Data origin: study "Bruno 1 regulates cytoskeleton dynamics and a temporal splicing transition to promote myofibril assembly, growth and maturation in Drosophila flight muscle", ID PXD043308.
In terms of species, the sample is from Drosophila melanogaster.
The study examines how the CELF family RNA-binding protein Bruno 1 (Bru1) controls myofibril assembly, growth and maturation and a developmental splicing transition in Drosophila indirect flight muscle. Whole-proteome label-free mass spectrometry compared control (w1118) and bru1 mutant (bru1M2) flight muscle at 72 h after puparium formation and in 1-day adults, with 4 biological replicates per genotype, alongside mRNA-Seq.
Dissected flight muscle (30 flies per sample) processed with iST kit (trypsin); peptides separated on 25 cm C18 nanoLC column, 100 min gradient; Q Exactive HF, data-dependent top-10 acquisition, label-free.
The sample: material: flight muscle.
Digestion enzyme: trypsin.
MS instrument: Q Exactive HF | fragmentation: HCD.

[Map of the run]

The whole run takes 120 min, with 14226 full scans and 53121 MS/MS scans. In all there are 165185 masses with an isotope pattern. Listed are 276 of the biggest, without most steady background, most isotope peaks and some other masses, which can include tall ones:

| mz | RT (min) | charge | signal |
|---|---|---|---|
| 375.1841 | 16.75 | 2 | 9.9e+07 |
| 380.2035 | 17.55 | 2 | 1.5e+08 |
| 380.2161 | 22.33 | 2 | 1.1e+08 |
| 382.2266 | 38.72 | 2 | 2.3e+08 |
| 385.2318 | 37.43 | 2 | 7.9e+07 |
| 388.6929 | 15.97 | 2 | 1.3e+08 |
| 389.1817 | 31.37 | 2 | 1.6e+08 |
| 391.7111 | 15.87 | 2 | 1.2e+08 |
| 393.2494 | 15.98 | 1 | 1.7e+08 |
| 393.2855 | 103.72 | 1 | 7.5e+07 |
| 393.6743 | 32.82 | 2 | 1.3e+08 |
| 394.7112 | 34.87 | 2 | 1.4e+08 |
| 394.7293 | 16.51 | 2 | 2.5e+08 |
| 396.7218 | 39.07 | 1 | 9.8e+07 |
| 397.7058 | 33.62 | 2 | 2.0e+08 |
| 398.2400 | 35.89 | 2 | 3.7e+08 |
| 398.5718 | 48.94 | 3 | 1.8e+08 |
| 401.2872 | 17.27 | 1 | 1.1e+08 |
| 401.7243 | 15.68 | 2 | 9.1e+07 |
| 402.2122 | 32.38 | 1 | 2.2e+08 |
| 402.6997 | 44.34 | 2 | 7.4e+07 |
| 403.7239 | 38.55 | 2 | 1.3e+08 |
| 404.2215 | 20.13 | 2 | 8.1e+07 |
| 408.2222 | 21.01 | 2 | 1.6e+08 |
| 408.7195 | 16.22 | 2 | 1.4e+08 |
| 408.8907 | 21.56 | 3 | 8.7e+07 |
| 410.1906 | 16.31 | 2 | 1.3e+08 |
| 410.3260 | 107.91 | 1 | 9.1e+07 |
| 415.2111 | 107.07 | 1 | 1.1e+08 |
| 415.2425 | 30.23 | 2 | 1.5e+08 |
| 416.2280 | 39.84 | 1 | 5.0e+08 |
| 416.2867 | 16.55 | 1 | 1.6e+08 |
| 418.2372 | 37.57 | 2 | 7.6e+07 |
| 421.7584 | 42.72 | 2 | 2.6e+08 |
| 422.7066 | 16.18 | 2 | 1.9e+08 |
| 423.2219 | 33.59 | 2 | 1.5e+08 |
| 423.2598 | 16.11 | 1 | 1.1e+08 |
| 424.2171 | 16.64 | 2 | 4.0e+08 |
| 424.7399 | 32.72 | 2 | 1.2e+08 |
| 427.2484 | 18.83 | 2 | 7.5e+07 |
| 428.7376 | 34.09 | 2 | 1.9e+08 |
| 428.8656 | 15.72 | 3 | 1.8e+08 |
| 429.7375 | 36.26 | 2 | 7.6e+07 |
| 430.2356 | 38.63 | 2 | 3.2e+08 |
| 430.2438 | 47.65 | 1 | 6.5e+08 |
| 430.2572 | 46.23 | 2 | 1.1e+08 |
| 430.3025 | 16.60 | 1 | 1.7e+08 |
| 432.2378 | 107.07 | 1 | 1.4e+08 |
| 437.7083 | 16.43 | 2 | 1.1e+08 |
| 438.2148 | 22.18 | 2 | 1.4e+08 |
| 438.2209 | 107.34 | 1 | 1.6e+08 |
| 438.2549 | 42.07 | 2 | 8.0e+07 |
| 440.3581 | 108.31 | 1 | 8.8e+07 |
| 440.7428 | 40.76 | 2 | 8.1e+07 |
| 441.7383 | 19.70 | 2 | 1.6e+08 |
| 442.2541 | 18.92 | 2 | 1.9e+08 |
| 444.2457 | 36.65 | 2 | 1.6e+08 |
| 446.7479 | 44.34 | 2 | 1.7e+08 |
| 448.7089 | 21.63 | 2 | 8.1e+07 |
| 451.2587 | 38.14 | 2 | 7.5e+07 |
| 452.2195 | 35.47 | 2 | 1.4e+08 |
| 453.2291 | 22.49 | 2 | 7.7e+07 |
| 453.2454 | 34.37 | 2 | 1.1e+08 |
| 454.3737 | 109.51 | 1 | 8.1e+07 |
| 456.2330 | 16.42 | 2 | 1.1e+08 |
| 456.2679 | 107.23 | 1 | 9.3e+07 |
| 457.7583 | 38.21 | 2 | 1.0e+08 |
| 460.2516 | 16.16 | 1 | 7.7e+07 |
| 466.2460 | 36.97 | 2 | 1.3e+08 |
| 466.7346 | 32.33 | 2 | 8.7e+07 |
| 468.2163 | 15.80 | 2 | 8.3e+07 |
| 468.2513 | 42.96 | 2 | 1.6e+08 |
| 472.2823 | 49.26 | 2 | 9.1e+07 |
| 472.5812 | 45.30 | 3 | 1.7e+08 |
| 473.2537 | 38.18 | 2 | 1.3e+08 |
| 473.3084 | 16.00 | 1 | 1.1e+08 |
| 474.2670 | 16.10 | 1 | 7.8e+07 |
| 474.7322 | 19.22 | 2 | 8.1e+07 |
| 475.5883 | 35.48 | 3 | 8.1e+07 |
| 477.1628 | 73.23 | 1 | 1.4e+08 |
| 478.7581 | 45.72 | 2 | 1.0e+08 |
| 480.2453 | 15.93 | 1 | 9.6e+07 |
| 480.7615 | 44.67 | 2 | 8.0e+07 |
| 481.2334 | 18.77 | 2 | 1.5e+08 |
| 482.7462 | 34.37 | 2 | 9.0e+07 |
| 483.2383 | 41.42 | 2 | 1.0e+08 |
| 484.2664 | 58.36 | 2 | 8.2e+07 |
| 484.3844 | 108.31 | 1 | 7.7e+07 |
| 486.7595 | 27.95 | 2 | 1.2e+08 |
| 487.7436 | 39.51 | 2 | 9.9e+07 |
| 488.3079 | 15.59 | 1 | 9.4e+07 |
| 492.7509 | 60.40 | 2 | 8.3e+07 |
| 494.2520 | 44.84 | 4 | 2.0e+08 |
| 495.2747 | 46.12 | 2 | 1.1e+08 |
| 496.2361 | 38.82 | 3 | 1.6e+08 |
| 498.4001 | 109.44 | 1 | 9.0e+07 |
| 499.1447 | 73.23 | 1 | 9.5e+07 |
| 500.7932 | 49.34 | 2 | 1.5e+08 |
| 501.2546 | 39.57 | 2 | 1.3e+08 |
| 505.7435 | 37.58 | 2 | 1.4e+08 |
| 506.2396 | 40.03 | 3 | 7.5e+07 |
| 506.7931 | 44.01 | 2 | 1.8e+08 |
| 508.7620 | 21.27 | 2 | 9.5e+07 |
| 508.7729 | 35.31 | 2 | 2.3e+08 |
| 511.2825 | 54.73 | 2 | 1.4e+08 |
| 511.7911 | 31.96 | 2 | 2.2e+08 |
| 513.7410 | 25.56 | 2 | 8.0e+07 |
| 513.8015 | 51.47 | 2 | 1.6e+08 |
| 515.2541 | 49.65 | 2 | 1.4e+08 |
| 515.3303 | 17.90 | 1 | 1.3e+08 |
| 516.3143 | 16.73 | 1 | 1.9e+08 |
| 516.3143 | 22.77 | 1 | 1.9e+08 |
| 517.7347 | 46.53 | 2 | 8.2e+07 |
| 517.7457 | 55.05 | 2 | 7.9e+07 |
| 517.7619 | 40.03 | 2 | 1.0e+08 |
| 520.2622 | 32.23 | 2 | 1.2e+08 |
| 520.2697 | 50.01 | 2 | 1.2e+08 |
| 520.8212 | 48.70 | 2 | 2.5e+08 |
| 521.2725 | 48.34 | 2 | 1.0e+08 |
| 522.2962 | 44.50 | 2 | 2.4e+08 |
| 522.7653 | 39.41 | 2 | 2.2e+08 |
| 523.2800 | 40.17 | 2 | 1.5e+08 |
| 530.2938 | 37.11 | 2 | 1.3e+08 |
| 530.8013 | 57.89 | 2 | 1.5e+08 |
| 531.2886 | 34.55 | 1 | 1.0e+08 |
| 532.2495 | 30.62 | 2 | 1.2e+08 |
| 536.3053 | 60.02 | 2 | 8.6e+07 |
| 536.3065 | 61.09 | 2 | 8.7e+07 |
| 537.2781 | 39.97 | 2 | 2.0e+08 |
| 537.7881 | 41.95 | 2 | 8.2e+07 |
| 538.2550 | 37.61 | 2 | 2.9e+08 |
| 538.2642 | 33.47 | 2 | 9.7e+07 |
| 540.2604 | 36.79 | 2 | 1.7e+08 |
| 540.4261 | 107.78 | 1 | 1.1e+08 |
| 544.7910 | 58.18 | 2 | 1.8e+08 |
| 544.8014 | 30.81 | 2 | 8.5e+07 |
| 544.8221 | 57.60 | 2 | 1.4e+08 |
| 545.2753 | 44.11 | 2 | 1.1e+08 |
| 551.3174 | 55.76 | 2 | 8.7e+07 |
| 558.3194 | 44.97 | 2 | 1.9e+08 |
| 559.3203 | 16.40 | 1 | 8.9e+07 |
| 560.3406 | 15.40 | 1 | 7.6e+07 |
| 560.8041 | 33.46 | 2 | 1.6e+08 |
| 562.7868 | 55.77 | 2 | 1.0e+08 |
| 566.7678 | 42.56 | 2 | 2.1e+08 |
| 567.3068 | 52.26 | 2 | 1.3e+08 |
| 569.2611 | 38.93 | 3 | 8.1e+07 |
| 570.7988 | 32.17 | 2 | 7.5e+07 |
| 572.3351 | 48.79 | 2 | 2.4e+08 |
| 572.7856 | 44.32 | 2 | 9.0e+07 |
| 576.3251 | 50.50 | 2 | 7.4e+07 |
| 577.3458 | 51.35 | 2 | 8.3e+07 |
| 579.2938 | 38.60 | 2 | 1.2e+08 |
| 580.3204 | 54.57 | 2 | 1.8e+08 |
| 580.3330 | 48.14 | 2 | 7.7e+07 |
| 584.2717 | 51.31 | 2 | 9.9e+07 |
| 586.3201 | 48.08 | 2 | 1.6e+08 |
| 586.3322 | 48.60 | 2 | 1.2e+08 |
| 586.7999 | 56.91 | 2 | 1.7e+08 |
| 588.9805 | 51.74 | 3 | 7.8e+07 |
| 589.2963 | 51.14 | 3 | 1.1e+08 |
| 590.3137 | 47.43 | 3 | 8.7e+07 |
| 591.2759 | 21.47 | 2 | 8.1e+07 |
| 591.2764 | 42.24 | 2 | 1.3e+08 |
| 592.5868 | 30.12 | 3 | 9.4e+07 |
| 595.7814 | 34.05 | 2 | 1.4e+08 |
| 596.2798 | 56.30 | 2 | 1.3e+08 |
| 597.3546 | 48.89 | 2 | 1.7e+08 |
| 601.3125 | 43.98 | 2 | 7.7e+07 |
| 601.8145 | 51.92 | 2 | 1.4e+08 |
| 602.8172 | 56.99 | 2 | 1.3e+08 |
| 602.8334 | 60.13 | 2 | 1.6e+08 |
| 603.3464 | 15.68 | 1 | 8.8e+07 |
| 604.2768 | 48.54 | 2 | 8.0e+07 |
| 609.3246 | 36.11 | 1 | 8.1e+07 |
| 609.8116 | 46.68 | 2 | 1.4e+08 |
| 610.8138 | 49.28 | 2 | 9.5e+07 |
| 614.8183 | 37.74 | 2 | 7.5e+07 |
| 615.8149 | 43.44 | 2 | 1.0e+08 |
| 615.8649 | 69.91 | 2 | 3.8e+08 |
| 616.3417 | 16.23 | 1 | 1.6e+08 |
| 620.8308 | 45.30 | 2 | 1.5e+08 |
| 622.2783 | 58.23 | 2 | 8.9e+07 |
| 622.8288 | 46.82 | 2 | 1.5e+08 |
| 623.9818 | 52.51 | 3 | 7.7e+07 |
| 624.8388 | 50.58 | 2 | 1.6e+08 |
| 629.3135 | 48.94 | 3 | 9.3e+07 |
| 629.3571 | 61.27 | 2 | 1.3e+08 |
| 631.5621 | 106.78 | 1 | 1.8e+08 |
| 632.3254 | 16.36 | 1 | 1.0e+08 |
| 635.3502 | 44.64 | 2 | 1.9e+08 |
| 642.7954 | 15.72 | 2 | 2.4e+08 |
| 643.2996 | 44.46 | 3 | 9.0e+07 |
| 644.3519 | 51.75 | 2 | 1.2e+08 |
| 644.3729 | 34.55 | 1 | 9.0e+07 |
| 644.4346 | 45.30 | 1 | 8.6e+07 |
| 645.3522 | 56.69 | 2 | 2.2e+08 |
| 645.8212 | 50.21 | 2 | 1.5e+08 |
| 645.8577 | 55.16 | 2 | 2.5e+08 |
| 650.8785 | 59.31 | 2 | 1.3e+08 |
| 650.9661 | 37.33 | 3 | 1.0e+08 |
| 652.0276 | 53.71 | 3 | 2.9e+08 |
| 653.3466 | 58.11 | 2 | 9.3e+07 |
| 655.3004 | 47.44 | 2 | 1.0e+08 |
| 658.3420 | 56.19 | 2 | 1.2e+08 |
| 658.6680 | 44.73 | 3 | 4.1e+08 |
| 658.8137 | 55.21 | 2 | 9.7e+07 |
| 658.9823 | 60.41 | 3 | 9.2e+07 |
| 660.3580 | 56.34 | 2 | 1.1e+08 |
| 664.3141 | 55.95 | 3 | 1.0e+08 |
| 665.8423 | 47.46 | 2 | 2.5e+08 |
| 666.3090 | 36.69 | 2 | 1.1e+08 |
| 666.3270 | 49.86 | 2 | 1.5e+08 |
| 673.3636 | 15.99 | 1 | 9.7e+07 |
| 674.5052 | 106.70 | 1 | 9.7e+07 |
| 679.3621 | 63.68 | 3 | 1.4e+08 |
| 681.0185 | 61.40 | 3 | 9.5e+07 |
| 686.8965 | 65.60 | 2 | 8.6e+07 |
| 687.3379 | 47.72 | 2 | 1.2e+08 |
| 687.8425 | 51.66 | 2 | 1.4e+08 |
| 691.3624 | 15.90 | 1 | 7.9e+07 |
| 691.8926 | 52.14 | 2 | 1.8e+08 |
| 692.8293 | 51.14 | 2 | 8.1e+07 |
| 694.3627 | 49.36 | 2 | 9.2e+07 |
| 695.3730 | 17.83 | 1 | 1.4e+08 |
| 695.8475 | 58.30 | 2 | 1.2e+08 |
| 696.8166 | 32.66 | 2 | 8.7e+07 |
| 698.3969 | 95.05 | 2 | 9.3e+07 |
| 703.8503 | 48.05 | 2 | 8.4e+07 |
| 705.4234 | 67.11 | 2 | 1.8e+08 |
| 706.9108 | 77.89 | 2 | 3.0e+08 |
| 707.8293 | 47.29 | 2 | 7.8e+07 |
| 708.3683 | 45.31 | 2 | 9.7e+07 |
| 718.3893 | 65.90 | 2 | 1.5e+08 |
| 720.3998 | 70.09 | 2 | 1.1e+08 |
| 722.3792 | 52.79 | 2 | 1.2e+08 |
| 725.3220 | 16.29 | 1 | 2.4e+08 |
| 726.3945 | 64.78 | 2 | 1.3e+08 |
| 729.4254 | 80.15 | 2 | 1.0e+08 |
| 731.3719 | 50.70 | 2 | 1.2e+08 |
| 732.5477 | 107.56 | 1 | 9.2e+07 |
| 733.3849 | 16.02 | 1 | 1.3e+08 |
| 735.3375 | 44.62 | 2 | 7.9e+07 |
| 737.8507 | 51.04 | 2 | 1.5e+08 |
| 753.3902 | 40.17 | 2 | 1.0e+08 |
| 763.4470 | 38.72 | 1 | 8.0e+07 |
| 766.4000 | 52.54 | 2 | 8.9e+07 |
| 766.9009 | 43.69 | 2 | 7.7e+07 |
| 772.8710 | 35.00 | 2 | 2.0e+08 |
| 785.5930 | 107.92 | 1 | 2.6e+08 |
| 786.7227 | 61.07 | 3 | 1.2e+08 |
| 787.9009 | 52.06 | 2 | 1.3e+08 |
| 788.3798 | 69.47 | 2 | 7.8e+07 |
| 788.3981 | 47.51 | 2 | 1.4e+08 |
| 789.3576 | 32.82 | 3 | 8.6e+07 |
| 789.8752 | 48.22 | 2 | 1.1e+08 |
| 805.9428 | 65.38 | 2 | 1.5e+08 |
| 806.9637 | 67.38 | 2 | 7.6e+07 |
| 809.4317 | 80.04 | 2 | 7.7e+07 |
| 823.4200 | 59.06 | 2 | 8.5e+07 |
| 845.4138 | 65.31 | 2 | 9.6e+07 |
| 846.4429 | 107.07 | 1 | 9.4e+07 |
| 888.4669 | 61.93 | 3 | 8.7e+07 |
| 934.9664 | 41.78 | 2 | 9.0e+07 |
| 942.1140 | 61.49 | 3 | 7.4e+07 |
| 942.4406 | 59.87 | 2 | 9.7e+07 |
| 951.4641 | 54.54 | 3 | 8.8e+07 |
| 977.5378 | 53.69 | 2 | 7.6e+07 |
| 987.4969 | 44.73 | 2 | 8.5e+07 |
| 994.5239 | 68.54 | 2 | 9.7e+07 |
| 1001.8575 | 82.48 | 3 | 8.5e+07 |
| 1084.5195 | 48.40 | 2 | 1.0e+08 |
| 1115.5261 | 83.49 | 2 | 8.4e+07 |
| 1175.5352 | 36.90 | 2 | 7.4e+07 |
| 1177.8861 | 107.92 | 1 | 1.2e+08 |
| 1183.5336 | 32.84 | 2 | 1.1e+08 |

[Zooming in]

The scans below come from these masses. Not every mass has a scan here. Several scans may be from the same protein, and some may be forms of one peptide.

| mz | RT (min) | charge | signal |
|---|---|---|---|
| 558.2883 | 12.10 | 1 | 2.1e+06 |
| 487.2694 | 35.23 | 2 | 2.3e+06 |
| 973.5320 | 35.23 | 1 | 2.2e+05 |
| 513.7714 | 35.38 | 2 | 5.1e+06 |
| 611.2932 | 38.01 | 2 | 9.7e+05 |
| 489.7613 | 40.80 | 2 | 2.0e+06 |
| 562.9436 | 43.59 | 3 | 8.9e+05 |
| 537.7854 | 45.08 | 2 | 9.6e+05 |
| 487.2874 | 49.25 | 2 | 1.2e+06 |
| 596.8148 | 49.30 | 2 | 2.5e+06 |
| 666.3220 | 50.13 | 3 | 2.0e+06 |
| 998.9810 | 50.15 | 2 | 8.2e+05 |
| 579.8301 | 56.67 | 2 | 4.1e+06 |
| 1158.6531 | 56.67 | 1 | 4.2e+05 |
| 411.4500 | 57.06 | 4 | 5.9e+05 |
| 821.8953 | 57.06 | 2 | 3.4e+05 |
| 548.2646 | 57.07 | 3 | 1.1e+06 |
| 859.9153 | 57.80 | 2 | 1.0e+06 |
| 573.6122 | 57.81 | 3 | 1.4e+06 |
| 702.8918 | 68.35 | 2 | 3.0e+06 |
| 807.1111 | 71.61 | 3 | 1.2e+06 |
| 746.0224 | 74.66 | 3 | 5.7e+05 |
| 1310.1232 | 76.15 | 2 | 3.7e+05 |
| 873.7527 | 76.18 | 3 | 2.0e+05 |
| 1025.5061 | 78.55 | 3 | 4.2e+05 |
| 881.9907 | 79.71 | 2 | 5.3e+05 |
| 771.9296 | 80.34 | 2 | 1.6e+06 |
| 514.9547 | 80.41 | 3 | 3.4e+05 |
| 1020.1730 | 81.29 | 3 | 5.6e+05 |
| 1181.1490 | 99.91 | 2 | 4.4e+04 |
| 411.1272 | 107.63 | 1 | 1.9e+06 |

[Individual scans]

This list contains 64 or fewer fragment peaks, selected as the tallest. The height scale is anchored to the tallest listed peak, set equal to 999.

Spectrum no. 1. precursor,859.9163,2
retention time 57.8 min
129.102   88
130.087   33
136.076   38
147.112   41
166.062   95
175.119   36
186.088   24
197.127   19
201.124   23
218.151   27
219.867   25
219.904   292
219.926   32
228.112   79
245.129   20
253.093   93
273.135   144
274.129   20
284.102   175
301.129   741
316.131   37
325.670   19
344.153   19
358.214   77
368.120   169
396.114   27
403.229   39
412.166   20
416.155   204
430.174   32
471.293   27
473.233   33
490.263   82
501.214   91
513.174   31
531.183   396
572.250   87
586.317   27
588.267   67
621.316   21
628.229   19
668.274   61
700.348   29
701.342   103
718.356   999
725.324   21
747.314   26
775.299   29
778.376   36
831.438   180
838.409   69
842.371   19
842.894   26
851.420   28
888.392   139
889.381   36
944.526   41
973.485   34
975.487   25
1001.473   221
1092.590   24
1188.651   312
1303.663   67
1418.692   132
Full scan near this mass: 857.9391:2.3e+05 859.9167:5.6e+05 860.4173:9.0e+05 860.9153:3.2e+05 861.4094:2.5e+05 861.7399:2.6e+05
Labelled peaks:
  147.112 y1 +K
  218.151 y2 +A
  403.229 y4 +NA
  490.263 y5 +S
  718.356 y7 +PM
  831.438 y8 +I
  944.526 y9 +L
  1188.651 y11 +PF
  1303.663 y12 +D
  1418.692 y13 +D
  778.376 y14++ +H
  301.129 b2 +YH
  416.155 b3 +D
  531.183 b4 +D
  628.229 b5 +P
  775.299 b6 +F
  888.392 b7 +L
  1001.473 b8 +I
  129.102 y1-H2O
  130.087 y1-NH3
  201.124 y2-NH3
  473.233 y5-NH3
  700.348 y7-H2O
  701.342 y7-NH3
  586.317 y11-NH3++
  513.174 b4-H2O
  273.135 a2
  186.088 NA internal
  245.129 PF internal
  253.093 HD internal
  316.131 PMS internal
  344.153 SNAA internal
  358.214 PFL internal
  368.120 HDD internal
  430.174 PMSN internal
  471.293 PFLI internal
  501.214 PMSNA internal
  572.250 PMSNAA internal
  136.076 imm Y
Matches:
1) YHDDPFLIPMSNAAK: almost certain
Source protein: Small ribosomal subunit protein mS39 (Ptcd3, A1Z9A8)

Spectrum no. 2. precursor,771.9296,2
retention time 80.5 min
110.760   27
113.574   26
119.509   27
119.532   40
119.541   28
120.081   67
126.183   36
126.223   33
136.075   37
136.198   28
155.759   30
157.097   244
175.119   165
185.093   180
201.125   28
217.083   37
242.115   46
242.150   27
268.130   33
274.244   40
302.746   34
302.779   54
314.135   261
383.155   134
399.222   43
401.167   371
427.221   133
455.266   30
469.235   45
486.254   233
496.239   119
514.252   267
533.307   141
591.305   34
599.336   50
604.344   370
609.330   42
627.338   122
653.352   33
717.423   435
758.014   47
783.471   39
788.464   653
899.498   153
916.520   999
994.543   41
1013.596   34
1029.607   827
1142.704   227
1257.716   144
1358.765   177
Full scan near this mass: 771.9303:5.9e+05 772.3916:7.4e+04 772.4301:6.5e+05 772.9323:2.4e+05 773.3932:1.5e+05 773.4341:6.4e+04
Labelled peaks:
  175.119 y1 +R
  533.307 y5
  604.344 y6 +A
  717.423 y7 +L
  788.464 y8 +A
  916.520 y9 +Q
  1029.607 y10 +L
  1142.704 y11 +L
  1257.716 y12 +D
  1358.765 y13 +T
  185.093 b2 +SP
  401.167 b4 +TD
  514.252 b5 +L
  627.338 b6 +L
  899.498 y9-NH3
  268.130 b3-H2O
  383.155 b4-H2O
  496.239 b5-H2O
  609.330 b6-H2O
  157.097 a2
  486.254 a5
  201.125 TV internal
  217.083 TD internal
  242.150 LQ internal
  314.135 PTD internal
  427.221 PTDL internal
Matches:
1) SPTDLLQALASTVAR: almost certain
Source protein: Small ribosomal subunit protein mS39 (Ptcd3, A1Z9A8)

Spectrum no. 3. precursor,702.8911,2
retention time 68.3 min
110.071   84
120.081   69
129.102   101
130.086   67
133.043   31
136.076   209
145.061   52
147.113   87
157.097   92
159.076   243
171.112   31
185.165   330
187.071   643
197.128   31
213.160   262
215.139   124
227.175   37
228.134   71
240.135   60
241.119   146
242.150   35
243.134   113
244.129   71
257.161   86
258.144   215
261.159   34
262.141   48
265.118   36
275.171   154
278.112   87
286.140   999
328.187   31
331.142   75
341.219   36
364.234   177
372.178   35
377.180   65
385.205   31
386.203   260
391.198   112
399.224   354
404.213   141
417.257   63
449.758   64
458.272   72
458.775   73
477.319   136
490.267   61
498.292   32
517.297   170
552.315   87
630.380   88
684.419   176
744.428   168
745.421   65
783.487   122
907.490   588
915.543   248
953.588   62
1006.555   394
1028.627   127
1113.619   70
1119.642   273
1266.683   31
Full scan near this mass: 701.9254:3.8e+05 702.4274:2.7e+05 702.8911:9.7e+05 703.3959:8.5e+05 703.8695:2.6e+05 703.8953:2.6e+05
Labelled peaks:
  147.113 y1 +K
  275.171 y2 +Q
  404.213 y3 +E
  517.297 y4 +L
  630.380 y5 +L
  744.428 y6 +N
  907.490 y7 +Y
  1006.555 y8 +V
  1119.642 y9 +L
  187.071 b2 +DA
  286.140 b3 +V
  399.224 b4 +L
  498.292 b5 +V
  129.102 y1-H2O
  130.086 y1-NH3
  257.161 y2-H2O
  386.203 y3-H2O
  159.076 a2
  258.144 a3
  171.112 AV internal
  185.165 VL-CO internal
  213.160 VL internal
  215.139 LE-CO internal
  227.175 LL internal
  228.134 NL internal
  243.134 LE internal
  278.112 YN internal
  341.219 NLL internal
  377.180 VYN internal
  391.198 YNL internal
  490.267 LVYN internal
  136.076 imm Y
Matches:
1) DAVLVYNLLEQK: almost certain
Source protein: Small ribosomal subunit protein mS39 (Ptcd3, A1Z9A8)

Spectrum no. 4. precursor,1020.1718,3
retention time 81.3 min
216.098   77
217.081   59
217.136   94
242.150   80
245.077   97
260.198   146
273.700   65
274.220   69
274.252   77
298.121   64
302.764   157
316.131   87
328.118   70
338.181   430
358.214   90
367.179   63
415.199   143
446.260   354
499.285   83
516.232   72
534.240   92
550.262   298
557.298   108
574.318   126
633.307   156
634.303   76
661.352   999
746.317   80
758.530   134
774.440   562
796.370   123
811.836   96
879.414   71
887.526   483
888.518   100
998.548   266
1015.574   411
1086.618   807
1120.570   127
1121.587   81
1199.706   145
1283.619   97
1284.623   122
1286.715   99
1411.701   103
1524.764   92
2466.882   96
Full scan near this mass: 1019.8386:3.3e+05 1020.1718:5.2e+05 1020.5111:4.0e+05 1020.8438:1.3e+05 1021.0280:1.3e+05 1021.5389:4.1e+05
Labelled peaks:
  260.198 y2 +LK
  446.260 y4 +GE
  574.318 y5 +Q
  661.352 y6 +S
  774.440 y7 +I
  887.526 y8 +L
  1015.574 y9 +Q
  1086.618 y10 +A
  1199.706 y11 +L
  1286.715 y12 +S
  534.240 b5
  633.307 b6 +V
  796.370 b7 +Y
  557.298 y5-NH3
  998.548 y9-NH3
  499.285 y9-H2O++
  1411.701 y26-NH3++
  516.232 b5-H2O
  879.414 b8-H2O
  216.098 SQ internal
  217.081 ED-CO internal
  242.150 QL internal
  245.077 ED internal
  298.121 PSM-H2O internal
  316.131 PSM internal
  415.199 PSMV internal
Matches:
1) FAPSMVYTEDSVVDETSLAQLISQGELK picked at isotope +1: highly likely
Source protein: Small ribosomal subunit protein mS39 (Ptcd3, A1Z9A8)

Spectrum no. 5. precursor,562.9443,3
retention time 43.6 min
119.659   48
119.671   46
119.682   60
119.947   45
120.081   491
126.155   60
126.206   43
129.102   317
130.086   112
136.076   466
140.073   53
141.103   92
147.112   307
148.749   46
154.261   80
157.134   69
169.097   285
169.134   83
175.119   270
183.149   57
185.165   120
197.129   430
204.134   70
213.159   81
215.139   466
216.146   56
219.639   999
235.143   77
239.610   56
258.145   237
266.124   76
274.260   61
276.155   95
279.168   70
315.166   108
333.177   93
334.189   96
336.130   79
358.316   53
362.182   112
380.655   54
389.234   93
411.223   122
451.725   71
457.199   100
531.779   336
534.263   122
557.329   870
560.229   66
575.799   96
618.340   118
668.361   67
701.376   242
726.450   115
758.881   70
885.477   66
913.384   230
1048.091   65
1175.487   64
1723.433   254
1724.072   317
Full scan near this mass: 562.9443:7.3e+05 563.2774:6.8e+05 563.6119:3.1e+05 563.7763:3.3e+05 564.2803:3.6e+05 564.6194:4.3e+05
Labelled peaks:
  147.112 y1 +K
  276.155 y2 +E
  389.234 y3 +I
  557.329 y5 +PA
  279.168 y5++
  885.477 y8 +EAQ
  575.799 y10++ +HQ
  129.102 y1-H2O
  130.086 y1-NH3
  258.145 y2-H2O
  668.361 y6-NH3
  334.189 y6-H2O++
  913.384 b7-H2O
  457.199 b7-H2O++
  215.139 a2
  411.223 PAIE internal
  560.229 FM[Oxidation]HQ internal
  120.081 imm F
Matches:
1) ELFM[Oxidation]HQEAQPAIEK: highly likely
Source protein: Small ribosomal subunit protein mS39 (Ptcd3, A1Z9A8)

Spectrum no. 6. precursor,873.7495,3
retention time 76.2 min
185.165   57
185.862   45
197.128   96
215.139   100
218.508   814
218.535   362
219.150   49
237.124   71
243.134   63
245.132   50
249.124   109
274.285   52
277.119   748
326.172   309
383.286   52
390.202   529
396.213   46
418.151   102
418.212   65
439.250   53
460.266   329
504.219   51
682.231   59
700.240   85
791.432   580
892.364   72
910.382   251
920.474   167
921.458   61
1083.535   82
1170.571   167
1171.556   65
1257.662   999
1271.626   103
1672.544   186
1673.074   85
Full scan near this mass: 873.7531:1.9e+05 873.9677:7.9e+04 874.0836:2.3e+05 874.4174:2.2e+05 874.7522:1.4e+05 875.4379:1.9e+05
Labelled peaks:
  791.432 y7
  920.474 y8 +E
  1083.535 y9 +Y
  1170.571 y10 +S
  1271.626 y11 +T
  700.240 b6
  910.382 b8 +PI
  682.231 b6-H2O
  892.364 b8-H2O
  1171.556 b11-CH4SO
  326.172 PVE internal
Matches:
1) SGC[Carbamidomethyl]M[Oxidation]FTPIPVELTSYEPETFGLK: highly likely
Source protein: Eukaryotic translation initiation factor 3 subunit F-1 (eIF3f1, Q9VN50)

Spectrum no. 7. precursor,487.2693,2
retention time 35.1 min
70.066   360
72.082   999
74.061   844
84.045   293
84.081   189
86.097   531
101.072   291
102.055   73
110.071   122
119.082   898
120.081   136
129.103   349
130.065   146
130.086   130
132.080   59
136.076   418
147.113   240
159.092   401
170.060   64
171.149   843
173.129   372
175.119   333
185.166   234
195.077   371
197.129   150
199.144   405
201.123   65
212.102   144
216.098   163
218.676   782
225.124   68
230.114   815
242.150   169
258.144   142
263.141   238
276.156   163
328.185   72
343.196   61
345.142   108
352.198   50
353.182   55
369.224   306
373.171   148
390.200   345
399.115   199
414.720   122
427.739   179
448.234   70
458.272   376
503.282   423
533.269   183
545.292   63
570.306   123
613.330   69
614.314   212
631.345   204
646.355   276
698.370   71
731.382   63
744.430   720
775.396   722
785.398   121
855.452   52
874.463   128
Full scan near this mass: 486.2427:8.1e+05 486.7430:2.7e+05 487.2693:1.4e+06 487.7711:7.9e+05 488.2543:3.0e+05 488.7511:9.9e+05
Labelled peaks:
  147.113 y1 +K
  276.156 y2 +E
  390.200 y3 +N
  503.282 y4 +L
  631.345 y5 +Q
  744.430 y6 +L
  230.114 b2 +TQ
  343.196 b3 +L
  129.103 y1-H2O
  130.086 y1-NH3
  258.144 y2-H2O
  373.171 y3-NH3
  613.330 y5-H2O
  614.314 y5-NH3
  855.452 y7-NH3
  427.739 y7-H2O++
  212.102 b2-H2O
  74.061 a1
  84.045 imm E-H2O
  84.081 imm K-NH3
  86.097 imm L/I
  101.072 imm Q
  102.055 imm E
Matches:
1) TQLQLNEK: almost certain
Source protein: Eukaryotic translation initiation factor 3 subunit F-1 (eIF3f1, Q9VN50)

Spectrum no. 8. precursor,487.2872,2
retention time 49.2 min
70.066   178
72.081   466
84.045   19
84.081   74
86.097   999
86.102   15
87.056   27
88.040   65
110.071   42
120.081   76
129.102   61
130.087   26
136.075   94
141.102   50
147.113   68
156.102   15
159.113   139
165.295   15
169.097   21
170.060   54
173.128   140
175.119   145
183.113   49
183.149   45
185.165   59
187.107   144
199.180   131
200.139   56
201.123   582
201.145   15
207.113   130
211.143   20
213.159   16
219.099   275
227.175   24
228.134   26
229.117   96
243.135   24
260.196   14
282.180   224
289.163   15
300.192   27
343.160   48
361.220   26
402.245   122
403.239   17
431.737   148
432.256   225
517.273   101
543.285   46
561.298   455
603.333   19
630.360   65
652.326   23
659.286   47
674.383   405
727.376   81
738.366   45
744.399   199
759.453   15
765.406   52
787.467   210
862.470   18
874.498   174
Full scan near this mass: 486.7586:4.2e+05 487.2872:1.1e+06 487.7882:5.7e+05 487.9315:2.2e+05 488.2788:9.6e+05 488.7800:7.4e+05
Labelled peaks:
  175.119 y1 +R
  361.220 y3 +SV
  432.256 y4 +A
  561.298 y5 +E
  674.383 y6 +L
  787.467 y7 +L
  874.498 y8 +S
  187.107 b2 +VS
  300.192 b3 +L
  543.285 y5-H2O
  169.097 b2-H2O
  282.180 b3-H2O
  159.113 a2
  173.128 SL-CO internal
  183.113 SL-H2O internal
  199.180 LL-CO internal
  201.123 SL internal
  227.175 LL internal
  243.135 LE internal
  72.081 imm V
  84.045 imm E-H2O
  86.097 imm L/I
Matches:
1) VSLLEASVR: almost certain
Source protein: SD02225p (Coq3, Q95R84)

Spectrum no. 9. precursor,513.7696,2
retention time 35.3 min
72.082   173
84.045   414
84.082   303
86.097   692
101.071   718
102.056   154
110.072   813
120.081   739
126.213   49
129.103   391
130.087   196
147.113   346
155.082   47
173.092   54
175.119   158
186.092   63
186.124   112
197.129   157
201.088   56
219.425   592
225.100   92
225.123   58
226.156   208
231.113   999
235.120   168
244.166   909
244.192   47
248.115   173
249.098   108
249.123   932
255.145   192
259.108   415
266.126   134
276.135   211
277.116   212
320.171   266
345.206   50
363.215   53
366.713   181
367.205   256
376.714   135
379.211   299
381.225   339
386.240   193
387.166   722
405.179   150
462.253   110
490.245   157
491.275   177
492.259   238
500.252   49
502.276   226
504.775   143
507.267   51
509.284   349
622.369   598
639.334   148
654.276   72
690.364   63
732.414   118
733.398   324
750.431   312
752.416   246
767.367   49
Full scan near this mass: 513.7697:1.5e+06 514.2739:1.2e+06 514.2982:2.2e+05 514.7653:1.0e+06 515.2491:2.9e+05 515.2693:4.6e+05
Labelled peaks:
  147.113 y1 +K
  244.166 y2 +P
  381.225 y3 +H
  509.284 y4 +Q
  255.145 y4++
  622.369 y5 +I
  750.431 y6 +Q
  277.116 b2 +EF
  405.179 b3 +Q
  129.103 y1-H2O
  130.087 y1-NH3
  226.156 y2-H2O
  363.215 y3-H2O
  491.275 y4-H2O
  492.259 y4-NH3
  733.398 y6-NH3
  367.205 y6-NH3++
  259.108 b2-H2O
  387.166 b3-H2O
  500.252 b4-H2O
  102.056 a1
  249.123 a2
  235.120 HP internal
  266.126 QH internal
  276.135 FQ internal
  379.211 IQH internal
  507.267 QIQH internal
  84.045 imm E-H2O
  84.082 imm K-NH3
  86.097 imm L/I
  101.071 imm Q
  110.072 imm H
  120.081 imm F
Matches:
1) EFQIQHPK: highly likely
Source protein: Small ribosomal subunit protein mS39 (Ptcd3, A1Z9A8)

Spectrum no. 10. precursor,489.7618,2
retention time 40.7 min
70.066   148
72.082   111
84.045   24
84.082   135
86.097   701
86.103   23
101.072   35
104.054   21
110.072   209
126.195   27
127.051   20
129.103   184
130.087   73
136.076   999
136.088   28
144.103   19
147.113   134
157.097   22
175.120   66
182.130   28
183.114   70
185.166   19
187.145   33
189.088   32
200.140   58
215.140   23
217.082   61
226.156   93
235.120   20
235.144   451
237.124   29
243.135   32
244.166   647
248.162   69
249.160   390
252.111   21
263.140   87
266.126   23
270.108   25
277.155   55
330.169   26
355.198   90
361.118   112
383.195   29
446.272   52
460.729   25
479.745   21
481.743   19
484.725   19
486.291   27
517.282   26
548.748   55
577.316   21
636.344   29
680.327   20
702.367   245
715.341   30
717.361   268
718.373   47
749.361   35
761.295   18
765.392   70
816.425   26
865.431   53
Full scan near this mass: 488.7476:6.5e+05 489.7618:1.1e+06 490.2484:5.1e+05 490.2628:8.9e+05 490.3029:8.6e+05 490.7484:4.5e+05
Labelled peaks:
  147.113 y1 +K
  244.166 y2 +P
  486.291 y4 +IE
  702.367 y6 +SE
  865.431 y7 +Y
  277.155 b2 +LY
  129.103 y1-H2O
  130.087 y1-NH3
  226.156 y2-H2O
  355.198 y3-H2O
  249.160 a2
  189.088 SE-CO internal
  215.140 EI-CO internal
  217.082 SE internal
  243.135 EI internal
  330.169 SEI internal
  70.066 imm P
  84.045 imm E-H2O
  84.082 imm K-NH3
  86.097 imm L/I
  136.076 imm Y
Matches:
1) LYSEIEPK: almost certain
Source protein: Small ribosomal subunit protein mS39 (Ptcd3, A1Z9A8)

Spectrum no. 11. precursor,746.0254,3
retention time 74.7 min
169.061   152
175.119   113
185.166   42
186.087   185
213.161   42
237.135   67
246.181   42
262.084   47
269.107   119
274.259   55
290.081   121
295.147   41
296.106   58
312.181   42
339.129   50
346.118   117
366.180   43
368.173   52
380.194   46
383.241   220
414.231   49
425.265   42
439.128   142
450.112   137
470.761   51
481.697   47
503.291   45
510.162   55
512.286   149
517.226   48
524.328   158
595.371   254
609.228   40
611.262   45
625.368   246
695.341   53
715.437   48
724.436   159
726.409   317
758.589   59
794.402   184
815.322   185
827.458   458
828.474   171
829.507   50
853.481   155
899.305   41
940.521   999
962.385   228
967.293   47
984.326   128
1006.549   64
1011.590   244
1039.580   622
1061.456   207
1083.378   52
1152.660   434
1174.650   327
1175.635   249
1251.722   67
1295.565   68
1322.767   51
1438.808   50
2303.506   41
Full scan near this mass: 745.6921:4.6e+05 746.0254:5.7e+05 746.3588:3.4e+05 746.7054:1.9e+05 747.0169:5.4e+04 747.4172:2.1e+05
Labelled peaks:
  246.181 y2 +VK
  383.241 y3 +H
  512.286 y4 +E
  625.368 y5 +L
  724.436 y6 +V
  853.481 y7 +E
  940.521 y8 +S
  470.761 y8++
  1039.580 y9 +V
  1152.660 y10 +I
  1251.722 y11 +V
  1322.767 y12 +A
  186.087 b2 +AN
  346.118 b3 +C[Carbamidomethyl]
  984.326 b8
  1083.378 b9 +V
  1295.565 b11 +IV
  169.061 b2-NH3
  967.293 b8-NH3
  185.166 VI-CO internal
  213.161 VI internal
  237.135 HV internal
  262.084 C[Carbamidomethyl]E-CO internal
  290.081 C[Carbamidomethyl]E internal
  366.180 EHV internal
  380.194 LEH internal
  439.128 C[Carbamidomethyl]YD internal
  450.112 C[Carbamidomethyl]EC[Carbamidomethyl] internal
Matches:
1) ANC[Carbamidomethyl]EC[Carbamidomethyl]YDAVIVSEVLEHVK picked at isotope +1: highly likely
Source protein: SD02225p (Coq3, Q95R84)

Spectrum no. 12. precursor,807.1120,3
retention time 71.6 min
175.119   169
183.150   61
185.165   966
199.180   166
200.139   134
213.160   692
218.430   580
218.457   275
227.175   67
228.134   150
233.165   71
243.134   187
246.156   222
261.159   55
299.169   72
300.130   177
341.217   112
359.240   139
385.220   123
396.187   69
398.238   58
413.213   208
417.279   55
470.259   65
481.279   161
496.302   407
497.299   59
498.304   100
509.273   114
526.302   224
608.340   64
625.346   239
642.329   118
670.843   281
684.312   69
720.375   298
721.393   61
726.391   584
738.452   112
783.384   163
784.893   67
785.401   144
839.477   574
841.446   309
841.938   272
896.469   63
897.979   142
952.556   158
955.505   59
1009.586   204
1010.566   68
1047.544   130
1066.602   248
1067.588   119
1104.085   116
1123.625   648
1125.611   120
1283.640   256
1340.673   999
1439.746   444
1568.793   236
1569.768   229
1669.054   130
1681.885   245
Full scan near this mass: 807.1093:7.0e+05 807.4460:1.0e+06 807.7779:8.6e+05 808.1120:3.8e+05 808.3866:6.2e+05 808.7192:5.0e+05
Labelled peaks:
  175.119 y1 +R
  246.156 y2 +A
  359.240 y3 +L
  496.302 y4 +H
  625.346 y5 +E
  726.391 y6 +T
  839.477 y7 +L
  952.556 y8 +L
  1009.586 y9 +G
  1066.602 y10 +G
  1123.625 y11 +G
  1283.640 y12 +C[Carbamidomethyl]
  642.329 y12++
  1340.673 y13 +G
  670.843 y13++
  1439.746 y14 +V
  720.375 y14++
  1568.793 y15 +E
  784.893 y15++
  1681.885 y16 +L
  841.446 y16++
  897.979 y17++ +I
  1047.544 y20++ +GQN
  1104.085 y21++ +L
  213.160 b2 +VL
  738.452 b7
  608.340 b6-NH3
  185.165 a2
  199.180 LL-CO internal
  200.139 NI-CO internal
  227.175 LL internal
  228.134 NI internal
  243.134 LE internal
  300.130 GQN internal
  341.217 NIL internal
  413.213 LGQN internal
  470.259 NILE internal
Matches:
1) VLLGQNILEVGC[Carbamidomethyl]GGGLLTEHLAR: almost certain
Source protein: SD02225p (Coq3, Q95R84)

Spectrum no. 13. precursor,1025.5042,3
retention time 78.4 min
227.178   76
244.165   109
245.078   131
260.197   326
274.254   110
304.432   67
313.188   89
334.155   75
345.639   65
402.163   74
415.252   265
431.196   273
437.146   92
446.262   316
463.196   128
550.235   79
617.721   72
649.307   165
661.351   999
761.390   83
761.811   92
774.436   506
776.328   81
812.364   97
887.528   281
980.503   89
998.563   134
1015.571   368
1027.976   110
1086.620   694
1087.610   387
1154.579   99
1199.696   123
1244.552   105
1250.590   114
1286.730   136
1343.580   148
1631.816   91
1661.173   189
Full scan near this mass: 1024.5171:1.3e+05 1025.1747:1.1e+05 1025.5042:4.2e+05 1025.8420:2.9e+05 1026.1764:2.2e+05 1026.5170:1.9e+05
Labelled peaks:
  260.197 y2 +LK
  446.262 y4 +GE
  661.351 y6 +SQ
  774.436 y7 +I
  887.528 y8 +L
  1015.571 y9 +Q
  1086.620 y10 +A
  1199.696 y11 +L
  1286.730 y12 +S
  550.235 b5
  649.307 b6 +V
  812.364 b7 +Y
  1343.580 b12
  998.563 y9-NH3
  227.178 LI internal
  245.078 ED internal
  313.188 LAQ internal
  402.163 SQGE internal
  431.196 PSM[Oxidation]V internal
Matches:
1) FAPSM[Oxidation]VYTEDSVVDETSLAQLISQGELK picked at isotope +1: highly likely
Source protein: Small ribosomal subunit protein mS39 (Ptcd3, A1Z9A8)

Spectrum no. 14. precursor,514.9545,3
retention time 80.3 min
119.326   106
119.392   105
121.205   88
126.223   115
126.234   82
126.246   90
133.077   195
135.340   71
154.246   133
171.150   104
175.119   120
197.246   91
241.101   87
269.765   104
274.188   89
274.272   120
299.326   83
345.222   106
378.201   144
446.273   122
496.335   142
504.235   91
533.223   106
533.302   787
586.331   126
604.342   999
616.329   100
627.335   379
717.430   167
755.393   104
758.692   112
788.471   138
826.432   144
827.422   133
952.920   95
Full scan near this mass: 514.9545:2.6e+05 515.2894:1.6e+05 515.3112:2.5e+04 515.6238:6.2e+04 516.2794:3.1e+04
Same neutral mass as scan 2, at another charge and at about the same time. The peaks in common include that scan's b6, y1, y5, y6, y7 and y8.
Labelled peaks:
  175.119 y1 +R
  345.222 y3 +VA
  446.273 y4 +T
  533.302 y5 +S
  604.342 y6 +A
  717.430 y7 +L
  788.471 y8 +A
  627.335 b6
  755.393 b7 +Q
  826.432 b8 +A
  586.331 y6-H2O
Matches:
1) SPTDLLQALASTVAR: almost certain
Source protein: Small ribosomal subunit protein mS39 (Ptcd3, A1Z9A8)

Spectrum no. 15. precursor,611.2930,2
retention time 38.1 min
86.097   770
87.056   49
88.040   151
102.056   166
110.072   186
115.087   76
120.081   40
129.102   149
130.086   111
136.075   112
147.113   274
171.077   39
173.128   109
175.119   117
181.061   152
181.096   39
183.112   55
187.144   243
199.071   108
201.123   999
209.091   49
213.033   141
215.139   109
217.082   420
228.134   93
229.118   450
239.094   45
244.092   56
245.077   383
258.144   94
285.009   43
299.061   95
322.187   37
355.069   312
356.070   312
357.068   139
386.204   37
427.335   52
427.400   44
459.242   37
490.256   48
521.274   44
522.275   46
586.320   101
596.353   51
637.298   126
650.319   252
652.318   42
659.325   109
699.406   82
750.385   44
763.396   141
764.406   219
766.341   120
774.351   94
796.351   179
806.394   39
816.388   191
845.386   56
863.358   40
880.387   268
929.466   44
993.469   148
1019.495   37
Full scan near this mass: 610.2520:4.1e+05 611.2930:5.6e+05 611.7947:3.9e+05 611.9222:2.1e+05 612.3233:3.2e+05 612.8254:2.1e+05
Labelled peaks:
  147.113 y1 +K
  637.298 y5
  766.341 y6 +E
  880.387 y7 +N
  993.469 y8 +L
  229.118 b2 +DL
  129.102 y1-H2O
  130.086 y1-NH3
  258.144 y2-NH3
  386.204 y3-NH3
  816.388 y7-CH4SO
  863.358 y7-NH3
  929.466 y8-CH4SO
  88.040 a1
  201.123 a2
  86.097 imm L/I
  87.056 imm N
  102.056 imm E
Matches:
1) DLLNEM[Oxidation]SQQK: almost certain
Source protein: Small ribosomal subunit protein mS39 (Ptcd3, A1Z9A8)

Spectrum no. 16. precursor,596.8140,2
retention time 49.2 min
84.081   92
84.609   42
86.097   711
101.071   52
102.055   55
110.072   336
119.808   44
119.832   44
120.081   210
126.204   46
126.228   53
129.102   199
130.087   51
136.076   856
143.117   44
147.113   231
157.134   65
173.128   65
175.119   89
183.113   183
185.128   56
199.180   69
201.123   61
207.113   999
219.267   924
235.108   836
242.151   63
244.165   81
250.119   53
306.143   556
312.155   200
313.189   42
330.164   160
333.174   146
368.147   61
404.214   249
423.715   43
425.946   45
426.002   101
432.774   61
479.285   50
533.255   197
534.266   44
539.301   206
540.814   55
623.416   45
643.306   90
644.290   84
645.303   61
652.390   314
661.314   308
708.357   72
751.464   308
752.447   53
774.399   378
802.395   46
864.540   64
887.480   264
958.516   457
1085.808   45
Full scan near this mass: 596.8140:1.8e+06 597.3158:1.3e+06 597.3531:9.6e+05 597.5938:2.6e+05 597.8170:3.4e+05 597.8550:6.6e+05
Labelled peaks:
  147.113 y1 +K
  333.174 y3 +GE
  404.214 y4 +A
  533.255 y5 +E
  661.314 y6 +Q
  774.399 y7 +L
  887.480 y8 +L
  958.516 y9 +A
  235.108 b2 +AY
  306.143 b3 +A
  129.102 y1-H2O
  130.087 y1-NH3
  643.306 y6-H2O
  644.290 y6-NH3
  207.113 a2
  157.134 AL-CO internal
  185.128 AL internal
  242.151 LQ internal
  84.081 imm K-NH3
  86.097 imm L/I
  101.071 imm Q
  102.055 imm E
  136.076 imm Y
Matches:
1) AYALLQEAGEK: almost certain
Source protein: Small ribosomal subunit protein mS39 (Ptcd3, A1Z9A8)
Likely interfering peptide: LSEIVLHNLR (2+), giving y1 175.119, b2 201.123, b3 330.164, y4 539.301, y5 652.390, y7 864.540

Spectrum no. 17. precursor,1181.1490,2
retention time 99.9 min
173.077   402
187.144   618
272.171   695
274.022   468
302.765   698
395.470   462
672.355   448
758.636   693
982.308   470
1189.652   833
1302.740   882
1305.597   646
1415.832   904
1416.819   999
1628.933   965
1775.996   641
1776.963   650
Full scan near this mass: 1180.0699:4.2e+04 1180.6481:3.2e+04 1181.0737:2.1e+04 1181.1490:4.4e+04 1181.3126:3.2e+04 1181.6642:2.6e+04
Labelled peaks:
  272.171 y2 +PR
  1189.652 y10
  1302.740 y11 +L
  1415.832 y12 +L
  1628.933 y15 +GGV
  1775.996 y16 +F
  187.144 a2
Matches:
1) TIPSWFGGVLLSEYVLNLVPR picked at isotope +1: highly likely
Source protein: SD02225p (Coq3, Q95R84)

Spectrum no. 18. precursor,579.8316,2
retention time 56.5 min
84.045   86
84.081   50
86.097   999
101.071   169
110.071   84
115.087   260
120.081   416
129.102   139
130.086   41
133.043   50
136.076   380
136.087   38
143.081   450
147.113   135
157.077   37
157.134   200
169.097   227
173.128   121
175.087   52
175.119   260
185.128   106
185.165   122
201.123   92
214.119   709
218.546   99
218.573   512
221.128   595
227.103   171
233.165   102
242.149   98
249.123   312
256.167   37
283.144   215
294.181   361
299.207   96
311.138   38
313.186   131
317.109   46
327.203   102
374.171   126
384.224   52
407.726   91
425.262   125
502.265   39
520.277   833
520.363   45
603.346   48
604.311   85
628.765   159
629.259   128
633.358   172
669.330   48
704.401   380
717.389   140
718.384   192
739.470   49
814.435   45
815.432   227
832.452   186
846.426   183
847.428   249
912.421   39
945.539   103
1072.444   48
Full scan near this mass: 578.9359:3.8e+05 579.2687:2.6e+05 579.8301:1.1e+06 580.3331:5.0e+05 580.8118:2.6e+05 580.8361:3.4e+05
Labelled peaks:
  147.113 y1 +K
  294.181 y2 +F
  520.277 y4 +PE
  633.358 y5 +L
  704.401 y6 +A
  832.452 y7 +Q
  945.539 y8 +L
  143.081 b2 +AA
  214.119 b3 +A
  327.203 b4 +L
  129.102 y1-H2O
  130.086 y1-NH3
  502.265 y4-H2O
  815.432 y7-NH3
  407.726 y7-H2O++
  115.087 a2
  299.207 a4
  157.134 AL-CO internal
  185.128 AL internal
  227.103 PE internal
  242.149 LQ internal
  256.167 AAL internal
  313.186 ALQ internal
  374.171 PEF internal
  384.224 AALQ internal
  84.045 imm E-H2O
  84.081 imm K-NH3
  86.097 imm L/I
  101.071 imm Q
  120.081 imm F
Matches:
1) AAALQALPEFK: almost certain
Source protein: Small ribosomal subunit protein mS39 (Ptcd3, A1Z9A8)

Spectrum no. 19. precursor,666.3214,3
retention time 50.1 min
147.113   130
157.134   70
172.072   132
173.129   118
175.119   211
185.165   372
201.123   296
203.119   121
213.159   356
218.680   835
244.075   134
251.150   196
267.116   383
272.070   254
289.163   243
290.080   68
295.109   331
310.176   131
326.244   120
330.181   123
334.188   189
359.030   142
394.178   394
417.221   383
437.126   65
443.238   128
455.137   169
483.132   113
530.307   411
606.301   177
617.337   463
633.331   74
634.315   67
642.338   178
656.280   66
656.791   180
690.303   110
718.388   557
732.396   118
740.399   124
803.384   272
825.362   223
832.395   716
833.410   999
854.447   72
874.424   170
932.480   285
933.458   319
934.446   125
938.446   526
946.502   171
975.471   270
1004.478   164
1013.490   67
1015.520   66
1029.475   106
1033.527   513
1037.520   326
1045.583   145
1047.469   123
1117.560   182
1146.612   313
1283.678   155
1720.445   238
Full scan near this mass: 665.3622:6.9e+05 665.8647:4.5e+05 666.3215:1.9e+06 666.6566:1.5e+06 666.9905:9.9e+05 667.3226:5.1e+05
Labelled peaks:
  175.119 y1 +R
  289.163 y3 +GG
  417.221 y4 +Q
  530.307 y5 +L
  617.337 y6 +S
  718.388 y7 +T
  833.410 y8 +D
  932.480 y9 +V
  1033.527 y10 +T
  1146.612 y11 +L
  1283.678 y12 +H
  642.338 y12++
  740.399 y14++ +PV
  854.447 y16++ +NN
  290.080 b2 +EC[Carbamidomethyl]
  1015.520 y10-H2O
  633.331 y12-H2O++
  272.070 b2-H2O
  1047.469 b9-H2O
  334.188 PVH internal
Matches:
1) EC[Carbamidomethyl]NNPVHLTVDTSLQGGR: almost certain
Source protein: Eukaryotic translation initiation factor 3 subunit F-1 (eIF3f1, Q9VN50)
Likely interfering peptide: DIQTALEEEQR (2+), giving y5 690.303, y6 803.384, y7 874.424, y8 975.471, b9 1029.475

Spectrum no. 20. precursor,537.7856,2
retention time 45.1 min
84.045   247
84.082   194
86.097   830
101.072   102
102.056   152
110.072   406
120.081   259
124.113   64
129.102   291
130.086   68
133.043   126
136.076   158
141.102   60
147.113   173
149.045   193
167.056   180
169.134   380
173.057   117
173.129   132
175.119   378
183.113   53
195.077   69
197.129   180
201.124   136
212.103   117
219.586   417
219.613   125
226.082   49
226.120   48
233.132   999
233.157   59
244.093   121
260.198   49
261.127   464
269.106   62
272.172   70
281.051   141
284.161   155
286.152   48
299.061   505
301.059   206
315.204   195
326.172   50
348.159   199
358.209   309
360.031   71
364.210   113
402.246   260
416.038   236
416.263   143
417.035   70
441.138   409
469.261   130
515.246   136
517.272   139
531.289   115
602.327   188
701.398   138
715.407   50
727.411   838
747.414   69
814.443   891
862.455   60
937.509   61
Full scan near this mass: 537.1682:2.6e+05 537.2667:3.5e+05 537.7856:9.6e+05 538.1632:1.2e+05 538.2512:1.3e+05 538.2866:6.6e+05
Labelled peaks:
  175.119 y1 +R
  402.246 y3 +VQ
  517.272 y4 +D
  727.411 y6 +PL
  364.210 y6++
  814.443 y7 +S
  261.127 b2 +M[Oxidation]I
  348.159 b3 +S
  286.152 y2-NH3
  197.129 b2-CH4SO
  284.161 b3-CH4SO
  233.132 a2
  326.172 PLD internal
  84.045 imm Q-NH3
  86.097 imm L/I
  101.072 imm Q
Matches:
1) M[Oxidation]ISPLDVQR: almost certain
Source protein: SD02225p (Coq3, Q95R84)

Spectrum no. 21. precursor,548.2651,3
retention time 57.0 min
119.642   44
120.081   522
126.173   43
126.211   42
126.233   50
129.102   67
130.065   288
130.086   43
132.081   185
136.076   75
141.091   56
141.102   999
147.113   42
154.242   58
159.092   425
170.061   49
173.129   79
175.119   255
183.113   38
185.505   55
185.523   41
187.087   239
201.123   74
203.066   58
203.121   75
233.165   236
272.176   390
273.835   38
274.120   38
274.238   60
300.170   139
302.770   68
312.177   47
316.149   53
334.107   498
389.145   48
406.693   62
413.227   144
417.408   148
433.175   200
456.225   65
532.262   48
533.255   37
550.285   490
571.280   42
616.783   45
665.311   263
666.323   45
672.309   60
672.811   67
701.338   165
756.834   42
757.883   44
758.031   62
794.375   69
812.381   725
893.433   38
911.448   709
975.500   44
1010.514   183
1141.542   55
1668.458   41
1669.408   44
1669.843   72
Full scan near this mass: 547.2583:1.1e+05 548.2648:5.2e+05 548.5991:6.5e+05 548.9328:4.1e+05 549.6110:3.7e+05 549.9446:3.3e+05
Labelled peaks:
  175.119 y1 +R
  312.177 y2 +H
  413.227 y3 +T
  550.285 y4 +H
  665.311 y5 +D
  812.381 y6 +F
  406.693 y6++
  911.448 y7 +V
  456.225 y7++
  1010.514 y8 +V
  1141.542 y9 +M
  571.280 y9++
  672.309 y11++ +SD
  300.170 b2 +LW
  533.255 y4-NH3
  794.375 y6-H2O
  893.433 y7-H2O
  756.834 y12-NH3++
  272.176 a2
  203.066 SD internal
  274.120 WS internal
  334.107 SDM internal
  389.145 WSD internal
  433.175 SDMV internal
  120.081 imm F
  159.092 imm W
  672.811 y11++ isotope
Matches:
1) LWSDMVVFDHTHR: almost certain
Source protein: Small ribosomal subunit protein mS39 (Ptcd3, A1Z9A8)

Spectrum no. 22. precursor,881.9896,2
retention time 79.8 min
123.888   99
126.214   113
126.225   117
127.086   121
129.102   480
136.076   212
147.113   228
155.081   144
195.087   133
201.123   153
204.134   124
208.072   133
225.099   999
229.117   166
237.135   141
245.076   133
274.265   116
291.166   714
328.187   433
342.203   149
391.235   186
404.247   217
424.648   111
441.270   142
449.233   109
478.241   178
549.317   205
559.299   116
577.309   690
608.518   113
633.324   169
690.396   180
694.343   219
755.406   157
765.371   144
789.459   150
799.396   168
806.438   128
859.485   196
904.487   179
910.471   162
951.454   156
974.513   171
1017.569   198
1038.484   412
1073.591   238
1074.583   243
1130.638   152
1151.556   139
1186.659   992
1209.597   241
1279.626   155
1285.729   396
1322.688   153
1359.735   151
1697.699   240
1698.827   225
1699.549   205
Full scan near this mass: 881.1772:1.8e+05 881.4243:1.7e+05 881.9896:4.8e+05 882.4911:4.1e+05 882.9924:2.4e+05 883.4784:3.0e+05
Labelled peaks:
  147.113 y1 +K
  204.134 y2 +G
  291.166 y3 +S
  404.247 y4 +I
  633.324 y6 +ND
  859.485 y8 +IL
  974.513 y9 +D
  1073.591 y10 +V
  1186.659 y11 +I
  1285.729 y12 +V
  755.406 y14++ +SH
  155.081 b2 +GP
  478.241 b5 +VSH
  577.309 b6 +V
  690.396 b7 +I
  789.459 b8 +V
  904.487 b9 +D
  1017.569 b10 +I
  1130.638 b11 +L
  1359.735 b13 +ND
  129.102 y1-H2O
  559.299 b6-H2O
  127.086 a2
  549.317 a6
  201.123 IS internal
  225.099 SH internal
  229.117 DI internal
  237.135 HV internal
  328.187 IVD internal
  342.203 DIL internal
  441.270 IVDI internal
Matches:
1) GPVSHVIVDILNDISGK: almost certain
Source protein: Small ribosomal subunit protein mS39 (Ptcd3, A1Z9A8)

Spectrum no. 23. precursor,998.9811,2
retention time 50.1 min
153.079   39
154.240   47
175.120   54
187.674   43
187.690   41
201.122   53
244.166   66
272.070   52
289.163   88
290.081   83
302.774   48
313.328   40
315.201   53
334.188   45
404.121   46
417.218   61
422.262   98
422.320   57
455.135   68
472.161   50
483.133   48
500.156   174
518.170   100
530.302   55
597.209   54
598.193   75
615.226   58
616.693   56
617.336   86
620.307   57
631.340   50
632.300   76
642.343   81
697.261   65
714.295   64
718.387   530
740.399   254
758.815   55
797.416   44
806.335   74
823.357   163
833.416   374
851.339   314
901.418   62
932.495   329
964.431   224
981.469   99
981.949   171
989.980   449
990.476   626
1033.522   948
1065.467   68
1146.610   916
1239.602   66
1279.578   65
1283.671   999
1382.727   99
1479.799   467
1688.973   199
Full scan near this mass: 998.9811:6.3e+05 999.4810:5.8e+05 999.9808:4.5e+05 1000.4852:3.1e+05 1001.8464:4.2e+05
Same neutral mass as scan 19, in a different charge state and at about the same time. Shared peaks include scan 19's y7, y8, y9, y10, y11, y12, y12++ and y14++.
Labelled peaks:
  175.120 y1 +R
  289.163 y3 +GG
  417.218 y4 +Q
  530.302 y5 +L
  617.336 y6 +S
  718.387 y7 +T
  833.416 y8 +D
  932.495 y9 +V
  1033.522 y10 +T
  1146.610 y11 +L
  1283.671 y12 +H
  642.343 y12++
  1382.727 y13 +V
  1479.799 y14 +P
  740.399 y14++
  797.416 y15++ +N
  290.081 b2 +EC[Carbamidomethyl]
  404.121 b3 +N
  518.170 b4 +N
  615.226 b5 +P
  714.295 b6 +V
  851.339 b7 +H
  964.431 b8 +L
  1065.467 b9 +T
  1279.578 b11 +VD
  272.070 b2-H2O
  500.156 b4-H2O
  597.209 b5-H2O
  598.193 b5-NH3
  697.261 b6-NH3
  823.357 a7
  989.980 prec-H2O++
  990.476 prec-NH3++
  201.122 TV internal
  334.188 PVH internal
Matches:
1) EC[Carbamidomethyl]NNPVHLTVDTSLQGGR: almost certain
Source protein: Eukaryotic translation initiation factor 3 subunit F-1 (eIF3f1, Q9VN50)

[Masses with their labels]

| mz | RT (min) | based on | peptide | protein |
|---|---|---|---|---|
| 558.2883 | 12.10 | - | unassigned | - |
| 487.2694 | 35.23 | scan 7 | TQLQLNEK | eIF3f1 |
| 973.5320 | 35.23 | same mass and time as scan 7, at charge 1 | TQLQLNEK | eIF3f1 |
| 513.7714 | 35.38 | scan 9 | EFQIQHPK | Ptcd3 |
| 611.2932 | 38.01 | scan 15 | DLLNEM[Oxidation]SQQK | Ptcd3 |
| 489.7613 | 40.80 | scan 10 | LYSEIEPK | Ptcd3 |
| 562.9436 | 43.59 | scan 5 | ELFM[Oxidation]HQEAQPAIEK | Ptcd3 |
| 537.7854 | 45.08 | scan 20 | M[Oxidation]ISPLDVQR | Coq3 |
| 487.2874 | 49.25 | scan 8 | VSLLEASVR | Coq3 |
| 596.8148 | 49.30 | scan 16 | AYALLQEAGEK | Ptcd3 |
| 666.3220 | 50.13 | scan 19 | EC[Carbamidomethyl]NNPVHLTVDTSLQGGR | eIF3f1 |
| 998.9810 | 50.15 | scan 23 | EC[Carbamidomethyl]NNPVHLTVDTSLQGGR | eIF3f1 |
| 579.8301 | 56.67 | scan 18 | AAALQALPEFK | Ptcd3 |
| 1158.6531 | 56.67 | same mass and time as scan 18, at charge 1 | AAALQALPEFK | Ptcd3 |
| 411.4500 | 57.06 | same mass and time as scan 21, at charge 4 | LWSDMVVFDHTHR | Ptcd3 |
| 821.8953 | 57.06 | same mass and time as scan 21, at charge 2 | LWSDMVVFDHTHR | Ptcd3 |
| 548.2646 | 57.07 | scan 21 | LWSDMVVFDHTHR | Ptcd3 |
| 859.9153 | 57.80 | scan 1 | YHDDPFLIPMSNAAK | Ptcd3 |
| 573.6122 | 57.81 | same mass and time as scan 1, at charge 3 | YHDDPFLIPMSNAAK | Ptcd3 |
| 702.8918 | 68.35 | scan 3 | DAVLVYNLLEQK | Ptcd3 |
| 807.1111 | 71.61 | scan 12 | VLLGQNILEVGC[Carbamidomethyl]GGGLLTEHLAR | Coq3 |
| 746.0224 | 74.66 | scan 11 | ANC[Carbamidomethyl]EC[Carbamidomethyl]YDAVIVSEVLEHVK picked at isotope +1 | Coq3 |
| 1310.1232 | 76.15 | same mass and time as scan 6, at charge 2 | SGC[Carbamidomethyl]M[Oxidation]FTPIPVELTSYEPETFGLK | eIF3f1 |
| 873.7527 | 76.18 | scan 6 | SGC[Carbamidomethyl]M[Oxidation]FTPIPVELTSYEPETFGLK | eIF3f1 |
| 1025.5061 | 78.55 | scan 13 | FAPSM[Oxidation]VYTEDSVVDETSLAQLISQGELK picked at isotope +1 | Ptcd3 |
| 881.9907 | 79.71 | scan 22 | GPVSHVIVDILNDISGK | Ptcd3 |
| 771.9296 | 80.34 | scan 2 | SPTDLLQALASTVAR | Ptcd3 |
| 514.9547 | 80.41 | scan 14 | SPTDLLQALASTVAR | Ptcd3 |
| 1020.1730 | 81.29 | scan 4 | FAPSMVYTEDSVVDETSLAQLISQGELK picked at isotope +1 | Ptcd3 |
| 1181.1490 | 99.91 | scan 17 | TIPSWFGGVLLSEYVLNLVPR picked at isotope +1 | Coq3 |
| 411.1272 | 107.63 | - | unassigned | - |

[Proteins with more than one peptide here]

- Scans 1, 2, 3, 4, 5, 9, 10, 13, 14, 15, 16, 18, 21 and 22: 12 peptides of Small ribosomal subunit protein mS39 (Ptcd3, A1Z9A8). These scans cover residues 46-60, 69-83, 106-159, 217-224, 245-255, 287-296, 322-332, 355-379 and 481-493 of its 652 residues.
- Scans 6, 7, 19 and 23: 3 peptides of Eukaryotic translation initiation factor 3 subunit F-1 (eIF3f1, Q9VN50). These scans cover residues 109-126, 144-166 and 266-273 of its 280 residues.
- Scans 8, 11, 12, 17 and 20: 5 peptides of SD02225p (Coq3, Q95R84). These scans cover residues 35-57, 103-121, 124-132, 148-168 and 176-184 of its 252 residues.